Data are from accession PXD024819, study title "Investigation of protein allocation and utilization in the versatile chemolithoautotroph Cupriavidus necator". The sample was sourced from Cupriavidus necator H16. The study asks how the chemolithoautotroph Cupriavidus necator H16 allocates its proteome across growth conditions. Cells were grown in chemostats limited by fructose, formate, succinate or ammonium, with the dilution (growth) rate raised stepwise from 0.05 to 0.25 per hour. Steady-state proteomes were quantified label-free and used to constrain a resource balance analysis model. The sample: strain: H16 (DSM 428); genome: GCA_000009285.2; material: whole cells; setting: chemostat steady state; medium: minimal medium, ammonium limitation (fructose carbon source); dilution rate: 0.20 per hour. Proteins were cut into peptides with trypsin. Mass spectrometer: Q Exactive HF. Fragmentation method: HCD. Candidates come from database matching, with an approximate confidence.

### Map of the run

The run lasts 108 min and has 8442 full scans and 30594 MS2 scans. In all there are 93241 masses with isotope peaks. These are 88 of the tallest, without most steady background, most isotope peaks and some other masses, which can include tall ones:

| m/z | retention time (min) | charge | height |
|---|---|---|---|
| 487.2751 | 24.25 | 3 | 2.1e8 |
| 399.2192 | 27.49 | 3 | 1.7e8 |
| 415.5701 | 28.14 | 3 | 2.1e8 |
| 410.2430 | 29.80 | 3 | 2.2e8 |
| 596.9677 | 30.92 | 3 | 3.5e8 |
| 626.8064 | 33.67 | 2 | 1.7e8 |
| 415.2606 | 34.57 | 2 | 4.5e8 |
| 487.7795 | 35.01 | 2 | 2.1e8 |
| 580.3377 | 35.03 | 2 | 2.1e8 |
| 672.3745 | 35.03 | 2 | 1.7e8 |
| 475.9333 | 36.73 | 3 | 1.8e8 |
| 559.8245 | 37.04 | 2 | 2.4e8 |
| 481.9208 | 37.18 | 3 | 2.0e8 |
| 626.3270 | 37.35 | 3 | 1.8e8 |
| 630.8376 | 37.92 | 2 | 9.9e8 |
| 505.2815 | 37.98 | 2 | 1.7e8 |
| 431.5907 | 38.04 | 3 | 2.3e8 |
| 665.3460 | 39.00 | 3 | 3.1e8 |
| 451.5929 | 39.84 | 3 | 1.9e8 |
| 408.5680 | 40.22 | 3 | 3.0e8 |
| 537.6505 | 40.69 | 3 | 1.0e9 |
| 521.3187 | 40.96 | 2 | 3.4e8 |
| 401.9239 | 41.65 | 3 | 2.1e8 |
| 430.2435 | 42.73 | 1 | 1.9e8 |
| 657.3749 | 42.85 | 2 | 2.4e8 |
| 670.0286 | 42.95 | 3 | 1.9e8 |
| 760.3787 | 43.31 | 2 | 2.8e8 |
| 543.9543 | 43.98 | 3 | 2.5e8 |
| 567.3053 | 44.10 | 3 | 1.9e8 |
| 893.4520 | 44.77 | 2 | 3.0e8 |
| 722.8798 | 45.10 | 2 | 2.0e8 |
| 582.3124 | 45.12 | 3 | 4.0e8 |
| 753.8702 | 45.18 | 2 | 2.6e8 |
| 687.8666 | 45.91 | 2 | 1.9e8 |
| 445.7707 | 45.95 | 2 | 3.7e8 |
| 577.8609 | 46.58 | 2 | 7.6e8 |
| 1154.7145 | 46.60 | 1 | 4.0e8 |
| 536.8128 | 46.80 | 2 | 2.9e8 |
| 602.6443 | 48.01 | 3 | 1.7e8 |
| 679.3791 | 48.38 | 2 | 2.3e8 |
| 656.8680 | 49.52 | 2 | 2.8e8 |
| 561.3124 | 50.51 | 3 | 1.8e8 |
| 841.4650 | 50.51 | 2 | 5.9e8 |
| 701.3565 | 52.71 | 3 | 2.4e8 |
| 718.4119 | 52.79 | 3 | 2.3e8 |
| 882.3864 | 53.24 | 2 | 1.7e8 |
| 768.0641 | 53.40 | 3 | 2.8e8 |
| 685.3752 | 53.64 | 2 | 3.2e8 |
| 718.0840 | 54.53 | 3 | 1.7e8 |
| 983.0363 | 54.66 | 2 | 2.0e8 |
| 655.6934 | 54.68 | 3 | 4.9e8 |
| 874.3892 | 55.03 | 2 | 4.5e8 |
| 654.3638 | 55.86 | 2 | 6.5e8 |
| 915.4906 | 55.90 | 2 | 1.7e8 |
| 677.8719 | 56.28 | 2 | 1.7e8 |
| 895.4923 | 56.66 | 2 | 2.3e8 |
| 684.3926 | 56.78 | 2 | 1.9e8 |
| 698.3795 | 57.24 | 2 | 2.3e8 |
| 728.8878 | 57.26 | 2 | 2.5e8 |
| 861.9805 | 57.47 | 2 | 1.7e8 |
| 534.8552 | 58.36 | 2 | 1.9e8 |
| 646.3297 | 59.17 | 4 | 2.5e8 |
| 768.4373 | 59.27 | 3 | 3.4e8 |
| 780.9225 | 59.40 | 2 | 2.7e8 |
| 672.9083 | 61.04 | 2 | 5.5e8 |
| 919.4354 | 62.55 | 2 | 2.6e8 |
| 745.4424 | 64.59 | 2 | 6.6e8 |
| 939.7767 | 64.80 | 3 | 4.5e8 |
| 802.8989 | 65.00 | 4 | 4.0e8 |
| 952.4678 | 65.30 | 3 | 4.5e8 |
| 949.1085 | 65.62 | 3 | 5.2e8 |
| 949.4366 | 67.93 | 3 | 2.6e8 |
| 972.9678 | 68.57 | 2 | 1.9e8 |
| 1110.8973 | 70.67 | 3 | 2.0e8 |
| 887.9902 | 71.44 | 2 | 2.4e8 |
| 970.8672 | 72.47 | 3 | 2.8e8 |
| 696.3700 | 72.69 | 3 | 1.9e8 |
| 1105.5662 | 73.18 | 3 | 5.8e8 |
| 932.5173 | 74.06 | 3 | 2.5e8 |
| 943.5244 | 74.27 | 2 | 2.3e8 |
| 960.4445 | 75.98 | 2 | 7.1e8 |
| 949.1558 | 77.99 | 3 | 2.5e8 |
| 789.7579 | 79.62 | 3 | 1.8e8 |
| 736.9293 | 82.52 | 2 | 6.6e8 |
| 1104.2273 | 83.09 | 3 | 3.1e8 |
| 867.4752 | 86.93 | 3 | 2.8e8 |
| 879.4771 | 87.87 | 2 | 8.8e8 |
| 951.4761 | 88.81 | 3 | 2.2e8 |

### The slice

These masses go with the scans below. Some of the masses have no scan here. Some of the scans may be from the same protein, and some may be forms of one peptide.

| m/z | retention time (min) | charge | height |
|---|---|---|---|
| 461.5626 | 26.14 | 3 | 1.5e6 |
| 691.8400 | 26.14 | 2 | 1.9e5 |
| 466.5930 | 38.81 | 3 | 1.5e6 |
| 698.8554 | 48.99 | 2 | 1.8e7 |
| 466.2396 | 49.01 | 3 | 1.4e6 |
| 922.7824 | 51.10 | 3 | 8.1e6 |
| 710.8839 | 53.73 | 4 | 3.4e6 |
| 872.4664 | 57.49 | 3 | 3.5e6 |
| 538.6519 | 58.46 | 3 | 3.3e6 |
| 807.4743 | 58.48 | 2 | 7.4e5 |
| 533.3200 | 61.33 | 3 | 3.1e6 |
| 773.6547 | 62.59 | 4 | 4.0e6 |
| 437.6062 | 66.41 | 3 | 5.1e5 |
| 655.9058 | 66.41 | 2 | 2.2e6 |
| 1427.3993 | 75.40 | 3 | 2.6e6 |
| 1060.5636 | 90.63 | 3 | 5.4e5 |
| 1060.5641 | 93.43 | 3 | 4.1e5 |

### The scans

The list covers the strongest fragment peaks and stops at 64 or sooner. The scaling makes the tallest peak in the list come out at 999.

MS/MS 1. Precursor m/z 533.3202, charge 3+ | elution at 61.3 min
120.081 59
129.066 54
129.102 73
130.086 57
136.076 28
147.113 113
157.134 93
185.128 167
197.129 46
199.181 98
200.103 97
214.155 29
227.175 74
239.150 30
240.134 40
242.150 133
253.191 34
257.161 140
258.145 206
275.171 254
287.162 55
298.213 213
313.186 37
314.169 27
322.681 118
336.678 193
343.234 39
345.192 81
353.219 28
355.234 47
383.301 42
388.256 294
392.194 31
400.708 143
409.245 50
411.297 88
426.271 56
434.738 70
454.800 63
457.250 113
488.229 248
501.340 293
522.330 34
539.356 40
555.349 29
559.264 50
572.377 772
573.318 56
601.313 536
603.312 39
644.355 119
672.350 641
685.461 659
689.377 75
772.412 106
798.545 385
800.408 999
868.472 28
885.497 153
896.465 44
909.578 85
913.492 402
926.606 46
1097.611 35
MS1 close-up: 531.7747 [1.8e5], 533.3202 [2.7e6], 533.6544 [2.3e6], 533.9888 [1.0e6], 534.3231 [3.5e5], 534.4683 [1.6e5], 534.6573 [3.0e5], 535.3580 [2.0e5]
Top hit: MRAELAQLLALLQK, probability 99%
Protein: Acetyl-coenzyme A carboxylase carboxyl transferase subunit beta (accD, Q0K8H8)
Marked peaks: 147.113 is y_1, 275.171 is y_2, 388.256 is y_3, 501.340 is y_4, 572.377 is y_5, 685.461 is y_6, 343.234 is y_6++, 798.545 is y_7, 926.606 is y_8, 488.229 is b_4, 601.313 is b_5, 672.350 is b_6, 336.678 is b_6++, 800.408 is b_7, 400.708 is b_7++, 913.492 is b_8, 457.250 is b_8++, 1097.611 is b_10, 129.102 is y_1-H2O, 130.086 is y_1-NH3, 257.161 is y_2-H2O, 258.145 is y_2-NH3, 555.349 is y_5-NH3, 909.578 is y_8-NH3, 392.194 is b_7-NH3++, 896.465 is b_8-NH3, 573.318 is a_5, 644.355 is a_6, 772.412 is a_7, 885.497 is a_8, 157.134 is LA-CO internal, 185.128 is LA internal, 199.181 is LL-CO internal, 200.103 is AQ internal, 214.155 is QL-CO internal, 227.175 is LL internal, 242.150 is QL internal, 298.213 is LLA internal, 313.186 is LAQ internal, 314.169 is AEL internal, 355.234 is QLL internal, 411.297 is LLAL internal, 426.271 is LAQL internal

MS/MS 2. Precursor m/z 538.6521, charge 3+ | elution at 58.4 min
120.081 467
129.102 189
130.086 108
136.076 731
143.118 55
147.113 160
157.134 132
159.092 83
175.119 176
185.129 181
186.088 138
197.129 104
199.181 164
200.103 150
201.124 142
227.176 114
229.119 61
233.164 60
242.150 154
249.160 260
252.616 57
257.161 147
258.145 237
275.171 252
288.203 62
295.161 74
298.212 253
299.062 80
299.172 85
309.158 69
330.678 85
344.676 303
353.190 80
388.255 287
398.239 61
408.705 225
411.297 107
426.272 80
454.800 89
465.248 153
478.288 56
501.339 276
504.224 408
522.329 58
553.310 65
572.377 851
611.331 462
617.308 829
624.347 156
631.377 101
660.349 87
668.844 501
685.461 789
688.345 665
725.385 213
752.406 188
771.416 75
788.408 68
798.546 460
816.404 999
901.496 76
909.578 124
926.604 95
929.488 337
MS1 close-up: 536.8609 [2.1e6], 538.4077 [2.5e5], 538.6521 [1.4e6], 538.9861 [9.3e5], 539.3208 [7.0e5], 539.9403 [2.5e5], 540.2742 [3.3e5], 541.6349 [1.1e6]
Compared with scan 1, the neutral mass is about 16.00 Da heavier. Shared peaks include that scan's y_1, y_2, y_3, y_4, y_5, y_6, y_7 and y_8. Shifted by that mass, divided by the ion's charge: scan 1's b_4 to 504.224, b_5 to 617.308, b_6 to 688.345, b_6++ to 344.676, b_7 to 816.404.
Top hit: M(+15.99)RAELAQLLALLQK, probability 99%
Protein: Acetyl-coenzyme A carboxylase carboxyl transferase subunit beta (accD, Q0K8H8)
Marked peaks: 147.113 is y_1, 275.171 is y_2, 388.255 is y_3, 501.339 is y_4, 572.377 is y_5, 685.461 is y_6, 798.546 is y_7, 926.604 is y_8, 504.224 is b_4, 252.616 is b_4++, 617.308 is b_5, 309.158 is b_5++, 688.345 is b_6, 344.676 is b_6++, 816.404 is b_7, 408.705 is b_7++, 929.488 is b_8, 465.248 is b_8++, 129.102 is y_1-H2O, 130.086 is y_1-NH3, 257.161 is y_2-H2O, 258.145 is y_2-NH3, 909.578 is y_8-NH3, 553.310 is b_5-CH4SO, 624.347 is b_6-CH4SO, 752.406 is b_7-CH4SO, 660.349 is a_6, 788.408 is a_7, 901.496 is a_8, 157.134 is LA-CO internal, 185.129 is LA internal, 199.181 is LL-CO internal, 200.103 is AQ internal, 227.176 is LL internal, 242.150 is QL internal, 298.212 is LLA internal, 411.297 is LLAL internal, 426.272 is LAQL internal

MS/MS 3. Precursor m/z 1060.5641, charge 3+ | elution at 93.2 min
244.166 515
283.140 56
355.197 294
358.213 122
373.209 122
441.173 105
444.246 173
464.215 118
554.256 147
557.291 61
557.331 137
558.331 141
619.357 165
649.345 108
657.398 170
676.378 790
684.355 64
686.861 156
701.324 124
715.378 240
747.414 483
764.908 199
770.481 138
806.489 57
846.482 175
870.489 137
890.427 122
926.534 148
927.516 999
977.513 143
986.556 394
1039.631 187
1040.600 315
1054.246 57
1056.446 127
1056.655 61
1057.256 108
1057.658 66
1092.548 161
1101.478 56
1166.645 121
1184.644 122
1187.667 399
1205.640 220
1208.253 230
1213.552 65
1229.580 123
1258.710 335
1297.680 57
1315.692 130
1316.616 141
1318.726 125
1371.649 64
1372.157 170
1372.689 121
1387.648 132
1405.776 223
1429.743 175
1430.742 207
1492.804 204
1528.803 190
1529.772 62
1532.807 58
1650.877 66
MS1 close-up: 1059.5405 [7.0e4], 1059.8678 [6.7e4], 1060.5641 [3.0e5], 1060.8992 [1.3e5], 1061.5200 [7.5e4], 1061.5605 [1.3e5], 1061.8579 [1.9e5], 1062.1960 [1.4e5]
Top hit: LPFISVLTDPTMGGVSASFAFLGDVVIAEPK picked at isotope +1, probability 95%
Protein: Acetyl-coenzyme A carboxylase carboxyl transferase subunit beta (accD, Q0K8H8)
Marked peaks: 244.166 is y_2, 373.209 is y_3, 444.246 is y_4, 557.331 is y_5, 870.489 is y_8, 927.516 is y_9, 1040.600 is y_10, 1187.667 is y_11, 1258.710 is y_12, 1405.776 is y_13, 1492.804 is y_14, 1650.877 is y_16, 358.213 is b_3, 558.331 is b_5, 657.398 is b_6, 770.481 is b_7, 986.556 is b_9, 1315.692 is b_12, 1429.743 is b_14, 1528.803 is b_15, 355.197 is y_3-H2O, 1166.645 is b_11-H2O, 1297.680 is b_12-H2O, 1430.742 is b_14 M+1

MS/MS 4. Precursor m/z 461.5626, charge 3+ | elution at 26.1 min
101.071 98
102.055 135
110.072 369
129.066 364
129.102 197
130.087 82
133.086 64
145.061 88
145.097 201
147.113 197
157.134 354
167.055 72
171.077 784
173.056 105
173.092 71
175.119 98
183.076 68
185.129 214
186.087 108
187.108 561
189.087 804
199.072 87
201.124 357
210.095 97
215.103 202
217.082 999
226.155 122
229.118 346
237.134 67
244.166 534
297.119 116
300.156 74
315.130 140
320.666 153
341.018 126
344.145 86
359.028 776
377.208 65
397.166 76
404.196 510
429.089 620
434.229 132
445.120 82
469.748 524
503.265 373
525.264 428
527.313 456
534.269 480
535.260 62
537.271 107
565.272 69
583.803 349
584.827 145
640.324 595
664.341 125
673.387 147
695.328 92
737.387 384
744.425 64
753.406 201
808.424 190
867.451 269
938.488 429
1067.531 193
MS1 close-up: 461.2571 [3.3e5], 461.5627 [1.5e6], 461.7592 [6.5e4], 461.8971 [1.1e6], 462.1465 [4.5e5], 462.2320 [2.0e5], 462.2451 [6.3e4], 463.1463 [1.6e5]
Top hit: TDVEANLHVC(+57.02)PK, probability 99%
Protein: Acetyl-coenzyme A carboxylase carboxyl transferase subunit beta (accD, Q0K8H8)
Marked peaks: 147.113 is y_1, 244.166 is y_2, 404.196 is y_3, 503.265 is y_4, 640.324 is y_5, 320.666 is y_5++, 753.406 is y_6, 377.208 is y_6++, 867.451 is y_7, 434.229 is y_7++, 938.488 is y_8, 469.748 is y_8++, 1067.531 is y_9, 534.269 is y_9++, 583.803 is y_10++, 217.082 is b_2, 129.102 is y_1-H2O, 130.087 is y_1-NH3, 226.155 is y_2-H2O, 525.264 is y_9-H2O++, 199.072 is b_2-H2O, 189.087 is a_2, 186.087 is AN internal, 187.108 is DV-CO internal, 201.124 is VE-CO internal, 215.103 is DV internal, 229.118 is VE internal, 237.134 is HV internal, 297.119 is EAN-H2O internal, 300.156 is VEA internal, 315.130 is EAN internal, 344.145 is DVE internal, 397.166 is HVC(+57.02) internal, 102.055 is imm. E, 110.072 is imm. H

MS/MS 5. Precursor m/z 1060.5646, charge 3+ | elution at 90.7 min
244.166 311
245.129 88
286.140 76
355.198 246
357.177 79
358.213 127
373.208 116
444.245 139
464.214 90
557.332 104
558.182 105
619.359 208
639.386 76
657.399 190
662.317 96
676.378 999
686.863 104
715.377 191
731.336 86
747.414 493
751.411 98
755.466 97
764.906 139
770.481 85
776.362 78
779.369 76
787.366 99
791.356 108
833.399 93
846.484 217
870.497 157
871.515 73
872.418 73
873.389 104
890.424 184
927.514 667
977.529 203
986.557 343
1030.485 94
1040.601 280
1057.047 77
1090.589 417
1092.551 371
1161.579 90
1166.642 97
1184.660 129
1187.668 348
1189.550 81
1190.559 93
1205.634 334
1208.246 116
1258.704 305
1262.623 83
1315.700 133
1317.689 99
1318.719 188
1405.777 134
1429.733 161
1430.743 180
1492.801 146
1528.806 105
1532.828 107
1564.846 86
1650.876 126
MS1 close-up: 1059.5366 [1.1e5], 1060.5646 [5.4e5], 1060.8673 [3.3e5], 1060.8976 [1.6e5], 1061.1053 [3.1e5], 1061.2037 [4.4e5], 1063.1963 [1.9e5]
Top hit: LPFISVLTDPTMGGVSASFAFLGDVVIAEPK picked at isotope +1, probability 98%
Protein: Acetyl-coenzyme A carboxylase carboxyl transferase subunit beta (accD, Q0K8H8)
Marked peaks: 244.166 is y_2, 373.208 is y_3, 444.245 is y_4, 557.332 is y_5, 755.466 is y_7, 870.497 is y_8, 927.514 is y_9, 1040.601 is y_10, 1187.668 is y_11, 1258.704 is y_12, 1405.777 is y_13, 1492.801 is y_14, 1650.876 is y_16, 358.213 is b_3, 657.399 is b_6, 770.481 is b_7, 986.557 is b_9, 1184.660 is b_11, 1315.700 is b_12, 1429.733 is b_14, 1528.806 is b_15, 355.198 is y_3-H2O, 639.386 is b_6-H2O, 1166.642 is b_11-H2O, 245.129 is PF internal, 286.140 is LGD internal, 1430.743 is b_14 M+1

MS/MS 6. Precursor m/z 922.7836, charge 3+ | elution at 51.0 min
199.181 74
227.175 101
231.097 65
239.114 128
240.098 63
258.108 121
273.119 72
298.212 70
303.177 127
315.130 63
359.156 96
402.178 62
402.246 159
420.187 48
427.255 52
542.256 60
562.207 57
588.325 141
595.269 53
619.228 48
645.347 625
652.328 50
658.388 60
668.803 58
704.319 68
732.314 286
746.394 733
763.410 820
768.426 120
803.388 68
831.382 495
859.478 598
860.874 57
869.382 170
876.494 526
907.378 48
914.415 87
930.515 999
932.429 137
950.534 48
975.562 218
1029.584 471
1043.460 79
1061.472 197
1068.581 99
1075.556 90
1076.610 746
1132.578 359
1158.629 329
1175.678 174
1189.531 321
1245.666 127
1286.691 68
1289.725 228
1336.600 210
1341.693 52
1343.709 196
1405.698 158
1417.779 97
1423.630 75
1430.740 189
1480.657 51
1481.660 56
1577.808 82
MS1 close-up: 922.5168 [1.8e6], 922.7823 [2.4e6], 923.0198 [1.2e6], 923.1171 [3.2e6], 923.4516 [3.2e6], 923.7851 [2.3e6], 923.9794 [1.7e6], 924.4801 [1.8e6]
Top hit: THYC(+57.02)GLVTEQFSGQEVALTGWVQR, probability 99%
Protein: Aspartate--tRNA(Asp/Asn) ligase (aspS, Q0KEG8)
Marked peaks: 303.177 is y_2, 402.246 is y_3, 588.325 is y_4, 645.347 is y_5, 746.394 is y_6, 859.478 is y_7, 930.515 is y_8, 1029.584 is y_9, 1158.629 is y_10, 1286.691 is y_11, 1343.709 is y_12, 1430.740 is y_13, 1577.808 is y_14, 239.114 is b_2, 402.178 is b_3, 562.207 is b_4, 619.228 is b_5, 732.314 is b_6, 831.382 is b_7, 932.429 is b_8, 1061.472 is b_9, 1189.531 is b_10, 595.269 is b_10++, 1336.600 is b_11, 668.803 is b_11++, 1423.630 is b_12, 1480.657 is b_13, 869.382 is b_15++, 914.415 is b_8-H2O, 1043.460 is b_9-H2O, 860.874 is b_15-NH3++, 704.319 is a_6, 803.388 is a_7, 231.097 is TE internal, 240.098 is EQ-H2O internal, 258.108 is EQ internal, 273.119 is SGQ internal, 315.130 is GQE internal, 359.156 is TEQ internal, 420.187 is QFSG internal, 1481.660 is b_13 M+1

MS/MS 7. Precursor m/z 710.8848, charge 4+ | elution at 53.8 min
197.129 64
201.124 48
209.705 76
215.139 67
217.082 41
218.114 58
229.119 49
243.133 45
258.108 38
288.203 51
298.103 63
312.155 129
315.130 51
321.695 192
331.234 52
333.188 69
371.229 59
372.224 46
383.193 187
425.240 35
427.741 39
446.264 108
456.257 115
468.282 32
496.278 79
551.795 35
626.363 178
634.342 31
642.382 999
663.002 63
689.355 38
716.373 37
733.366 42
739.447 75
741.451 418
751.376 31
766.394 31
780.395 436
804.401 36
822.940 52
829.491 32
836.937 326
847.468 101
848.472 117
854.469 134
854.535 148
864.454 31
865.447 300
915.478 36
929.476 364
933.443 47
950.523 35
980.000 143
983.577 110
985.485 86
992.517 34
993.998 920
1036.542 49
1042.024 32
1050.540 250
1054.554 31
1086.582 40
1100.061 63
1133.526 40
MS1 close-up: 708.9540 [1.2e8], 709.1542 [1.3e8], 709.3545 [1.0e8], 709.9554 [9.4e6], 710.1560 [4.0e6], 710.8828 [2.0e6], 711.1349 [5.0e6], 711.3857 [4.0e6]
Top hit: ARLDGLLDAEGRYEIGQEIVPVDALK, probability 99%
Protein: Acetyl-coenzyme A carboxylase carboxyl transferase subunit beta (accD, Q0K8H8)
Marked peaks: 331.234 is y_3, 446.264 is y_4, 642.382 is y_6, 321.695 is y_6++, 741.451 is y_7, 371.229 is y_7++, 854.535 is y_8, 983.577 is y_9, 456.257 is b_4, 626.363 is b_6, 739.447 is b_7, 854.469 is b_8, 427.741 is b_8++, 1054.554 is b_10, 634.342 is b_12++, 780.395 is b_14++, 836.937 is b_15++, 865.447 is b_16++, 929.476 is b_17++, 993.998 is b_18++, 663.002 is b_18+++, 1050.540 is b_19++, 1036.542 is b_10-H2O, 985.485 is b_18-NH3++, 1042.024 is b_19-NH3++, 197.129 is VP internal, 201.124 is LD-CO internal, 215.139 is EI-CO internal, 229.119 is LD internal, 243.133 is EI internal, 258.108 is QE internal, 312.155 is PVD internal, 315.130 is GQE internal, 383.193 is PVDA internal, 496.278 is PVDAL internal

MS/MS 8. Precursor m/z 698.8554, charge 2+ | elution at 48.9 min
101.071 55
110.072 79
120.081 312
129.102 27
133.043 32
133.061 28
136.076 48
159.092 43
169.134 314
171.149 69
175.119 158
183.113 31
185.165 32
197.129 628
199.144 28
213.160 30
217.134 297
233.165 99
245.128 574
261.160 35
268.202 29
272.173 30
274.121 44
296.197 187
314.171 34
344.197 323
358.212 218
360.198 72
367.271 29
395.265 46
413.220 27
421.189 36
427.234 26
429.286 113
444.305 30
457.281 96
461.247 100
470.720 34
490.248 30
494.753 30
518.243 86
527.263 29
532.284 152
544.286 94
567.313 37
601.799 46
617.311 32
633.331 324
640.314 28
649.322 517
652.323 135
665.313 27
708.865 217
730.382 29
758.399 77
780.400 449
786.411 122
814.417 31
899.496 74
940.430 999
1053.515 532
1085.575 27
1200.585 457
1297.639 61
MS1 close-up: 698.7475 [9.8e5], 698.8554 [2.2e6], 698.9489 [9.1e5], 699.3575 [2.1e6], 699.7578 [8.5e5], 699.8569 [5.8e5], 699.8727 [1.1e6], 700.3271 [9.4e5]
Top hit: VPFIC(+57.02)FTATGGAR, probability 99%
Protein: Acetyl-coenzyme A carboxylase carboxyl transferase subunit beta (accD, Q0K8H8)
Marked peaks: 175.119 is y_1, 360.198 is y_4, 461.247 is y_5, 532.284 is y_6, 633.331 is y_7, 780.400 is y_8, 940.430 is y_9, 470.720 is y_9++, 1053.515 is y_10, 527.263 is y_10++, 1200.585 is y_11, 1297.639 is y_12, 649.322 is y_12++, 197.129 is b_2, 344.197 is b_3, 457.281 is b_4, 617.311 is b_5, 640.314 is y_12-H2O++, 169.134 is a_2, 429.286 is a_4, 217.134 is PF-CO internal, 233.165 is FI-CO internal, 245.128 is PF internal, 261.160 is FI internal, 274.121 is IC(+57.02) internal, 358.212 is PFI internal, 421.189 is FIC(+57.02) internal, 518.243 is PFIC(+57.02) internal, 665.313 is PFIC(+57.02)F internal, 120.081 is imm. F, 133.043 is imm. C(cam)

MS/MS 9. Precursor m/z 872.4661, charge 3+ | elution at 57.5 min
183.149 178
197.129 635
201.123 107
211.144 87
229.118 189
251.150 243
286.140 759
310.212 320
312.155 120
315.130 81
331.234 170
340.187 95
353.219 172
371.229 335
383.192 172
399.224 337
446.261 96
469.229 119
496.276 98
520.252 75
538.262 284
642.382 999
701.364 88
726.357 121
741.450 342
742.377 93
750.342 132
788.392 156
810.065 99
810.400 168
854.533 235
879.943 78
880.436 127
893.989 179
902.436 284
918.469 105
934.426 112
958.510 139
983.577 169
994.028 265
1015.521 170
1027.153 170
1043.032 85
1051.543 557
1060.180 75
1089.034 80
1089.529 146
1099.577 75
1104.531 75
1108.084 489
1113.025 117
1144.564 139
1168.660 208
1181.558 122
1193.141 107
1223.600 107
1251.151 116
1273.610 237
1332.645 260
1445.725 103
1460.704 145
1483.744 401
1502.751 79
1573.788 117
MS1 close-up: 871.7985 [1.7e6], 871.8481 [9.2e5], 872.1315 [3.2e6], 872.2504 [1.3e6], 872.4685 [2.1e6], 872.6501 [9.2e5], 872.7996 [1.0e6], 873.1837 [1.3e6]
Top hit: LDGLLDAEGRYEIGQEIVPVDALK picked at isotope +2, probability 99%
Protein: Acetyl-coenzyme A carboxylase carboxyl transferase subunit beta (accD, Q0K8H8)
Marked peaks: 331.234 is y_3, 446.261 is y_4, 642.382 is y_6, 741.450 is y_7, 371.229 is y_7++, 854.533 is y_8, 983.577 is y_9, 1168.660 is y_11, 893.989 is y_16++, 958.510 is y_17++, 994.028 is y_18++, 1051.543 is y_19++, 1108.084 is y_20++, 1193.141 is y_22++, 229.118 is b_2, 286.140 is b_3, 399.224 is b_4, 1332.645 is b_12, 1445.725 is b_13, 1502.751 is b_14, 880.436 is b_16++, 1043.032 is y_19-NH3++, 1099.577 is y_20-NH3++, 201.123 is a_2, 197.129 is VP internal, 310.212 is IVP internal, 312.155 is PVD internal, 315.130 is GQE internal, 383.192 is PVDA internal, 496.276 is PVDAL internal

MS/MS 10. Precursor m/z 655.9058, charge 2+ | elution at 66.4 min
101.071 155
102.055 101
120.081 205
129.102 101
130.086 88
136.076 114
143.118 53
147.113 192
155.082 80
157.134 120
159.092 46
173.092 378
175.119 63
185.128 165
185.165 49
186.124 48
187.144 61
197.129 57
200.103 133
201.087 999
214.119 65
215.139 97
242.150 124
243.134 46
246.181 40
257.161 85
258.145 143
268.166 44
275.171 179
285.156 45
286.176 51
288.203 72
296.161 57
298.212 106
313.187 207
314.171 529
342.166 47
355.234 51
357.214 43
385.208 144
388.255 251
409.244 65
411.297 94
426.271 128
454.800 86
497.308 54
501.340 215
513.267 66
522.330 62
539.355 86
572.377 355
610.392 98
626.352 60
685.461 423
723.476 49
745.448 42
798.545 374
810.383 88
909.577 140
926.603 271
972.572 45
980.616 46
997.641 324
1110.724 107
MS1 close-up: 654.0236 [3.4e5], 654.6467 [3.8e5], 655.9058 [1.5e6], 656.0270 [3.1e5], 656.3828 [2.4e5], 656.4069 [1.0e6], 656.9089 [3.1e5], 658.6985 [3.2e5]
Relative to scan 1, this peptide measures about 287.14 Da lighter. The peaks in common include that scan's y_1, y_2, y_3, y_4, y_5, y_6, y_7 and y_8. Shifted by that mass: scan 1's b_4 to 201.087 (b_2 here), b_5 to 314.171 (b_3 here), b_6 to 385.208 (b_4 here), b_7 to 513.267 (b_5 here), b_8 to 626.352 (b_6 here).
Top hit: AELAQLLALLQK, probability 99%
Protein: Acetyl-coenzyme A carboxylase carboxyl transferase subunit beta (accD, Q0K8H8)
Marked peaks: 147.113 is y_1, 275.171 is y_2, 388.255 is y_3, 501.340 is y_4, 572.377 is y_5, 685.461 is y_6, 798.545 is y_7, 926.603 is y_8, 997.641 is y_9, 1110.724 is y_10, 201.087 is b_2, 314.171 is b_3, 385.208 is b_4, 513.267 is b_5, 626.352 is b_6, 129.102 is y_1-H2O, 130.086 is y_1-NH3, 257.161 is y_2-H2O, 258.145 is y_2-NH3, 909.577 is y_8-NH3, 980.616 is y_9-NH3, 296.161 is b_3-H2O, 173.092 is a_2, 286.176 is a_3, 357.214 is a_4, 157.134 is LA-CO internal, 185.128 is LA internal, 200.103 is AQ internal, 215.139 is EL-CO internal, 242.150 is QL internal, 243.134 is EL internal, 298.212 is LLA internal, 313.187 is LAQ internal, 355.234 is QLL internal, 411.297 is LLAL internal, 426.271 is LAQL internal, 101.071 is imm. Q, 102.055 is imm. E

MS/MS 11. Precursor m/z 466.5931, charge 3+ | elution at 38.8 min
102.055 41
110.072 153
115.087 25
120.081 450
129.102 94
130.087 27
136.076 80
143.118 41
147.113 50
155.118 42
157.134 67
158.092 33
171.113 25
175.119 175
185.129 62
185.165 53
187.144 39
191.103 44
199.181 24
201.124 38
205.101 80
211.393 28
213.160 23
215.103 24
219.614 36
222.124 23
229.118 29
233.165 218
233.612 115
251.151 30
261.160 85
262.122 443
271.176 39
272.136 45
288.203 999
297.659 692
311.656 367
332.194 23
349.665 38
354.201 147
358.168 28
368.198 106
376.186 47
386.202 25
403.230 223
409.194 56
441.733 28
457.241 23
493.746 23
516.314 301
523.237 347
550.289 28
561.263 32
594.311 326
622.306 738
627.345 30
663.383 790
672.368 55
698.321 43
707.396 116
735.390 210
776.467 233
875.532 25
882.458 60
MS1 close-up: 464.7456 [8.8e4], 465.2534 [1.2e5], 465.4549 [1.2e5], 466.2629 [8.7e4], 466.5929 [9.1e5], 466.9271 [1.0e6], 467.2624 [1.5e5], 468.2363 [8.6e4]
Top hit: RDHGGVIFIDLR, probability 99%
Protein: Aspartate--tRNA(Asp/Asn) ligase (aspS, Q0KEG8)
Marked peaks: 175.119 is y_1, 288.203 is y_2, 403.230 is y_3, 516.314 is y_4, 663.383 is y_5, 332.194 is y_5++, 776.467 is y_6, 875.532 is y_7, 272.136 is b_2, 409.194 is b_3, 205.101 is b_3++, 233.612 is b_4++, 523.237 is b_5, 262.122 is b_5++, 622.306 is b_6, 311.656 is b_6++, 735.390 is b_7, 368.198 is b_7++, 882.458 is b_8, 441.733 is b_8++, 158.092 is y_1-NH3, 271.176 is y_2-NH3, 386.202 is y_3-NH3, 594.311 is a_6, 707.396 is a_7, 185.165 is VI-CO internal, 201.124 is ID-CO internal, 213.160 is VI internal, 229.118 is ID internal, 233.165 is IF-CO internal, 261.160 is IF internal, 376.186 is FID internal, 110.072 is imm. H, 120.081 is imm. F

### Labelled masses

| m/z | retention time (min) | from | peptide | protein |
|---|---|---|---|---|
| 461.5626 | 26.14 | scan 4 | TDVEANLHVC(+57.02)PK | accD |
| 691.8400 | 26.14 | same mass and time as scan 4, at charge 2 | TDVEANLHVC(+57.02)PK | accD |
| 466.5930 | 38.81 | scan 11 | RDHGGVIFIDLR | aspS |
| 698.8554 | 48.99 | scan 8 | VPFIC(+57.02)FTATGGAR | accD |
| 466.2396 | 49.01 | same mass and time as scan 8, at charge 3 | VPFIC(+57.02)FTATGGAR | accD |
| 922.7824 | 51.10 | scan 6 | THYC(+57.02)GLVTEQFSGQEVALTGWVQR | aspS |
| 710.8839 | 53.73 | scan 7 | ARLDGLLDAEGRYEIGQEIVPVDALK | accD |
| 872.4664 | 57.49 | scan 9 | LDGLLDAEGRYEIGQEIVPVDALK picked at isotope +2 | accD |
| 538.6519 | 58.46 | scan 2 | M(+15.99)RAELAQLLALLQK | accD |
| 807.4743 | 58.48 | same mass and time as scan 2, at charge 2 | M(+15.99)RAELAQLLALLQK | accD |
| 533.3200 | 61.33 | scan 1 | MRAELAQLLALLQK | accD |
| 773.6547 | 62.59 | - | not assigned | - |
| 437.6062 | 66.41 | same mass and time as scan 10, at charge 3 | AELAQLLALLQK | accD |
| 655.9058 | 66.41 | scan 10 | AELAQLLALLQK | accD |
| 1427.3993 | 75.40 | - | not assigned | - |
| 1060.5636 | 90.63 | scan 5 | LPFISVLTDPTMGGVSASFAFLGDVVIAEPK picked at isotope +1 | accD |
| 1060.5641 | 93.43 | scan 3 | LPFISVLTDPTMGGVSASFAFLGDVVIAEPK picked at isotope +1 | accD |

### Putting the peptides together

- Scans 1, 2, 3, 4, 5, 7, 8, 9 and 10: 7 peptides of Acetyl-coenzyme A carboxylase carboxyl transferase subunit beta (accD, Q0K8H8). These scans cover residues 41-52, 63-88, 158-170, 196-226 and 270-283 of its 290 residues.
- Scans 6 and 11: 2 peptides of Aspartate--tRNA(Asp/Asn) ligase (aspS, Q0KEG8). These scans cover residues 6-29 and 31-42 of its 602 residues.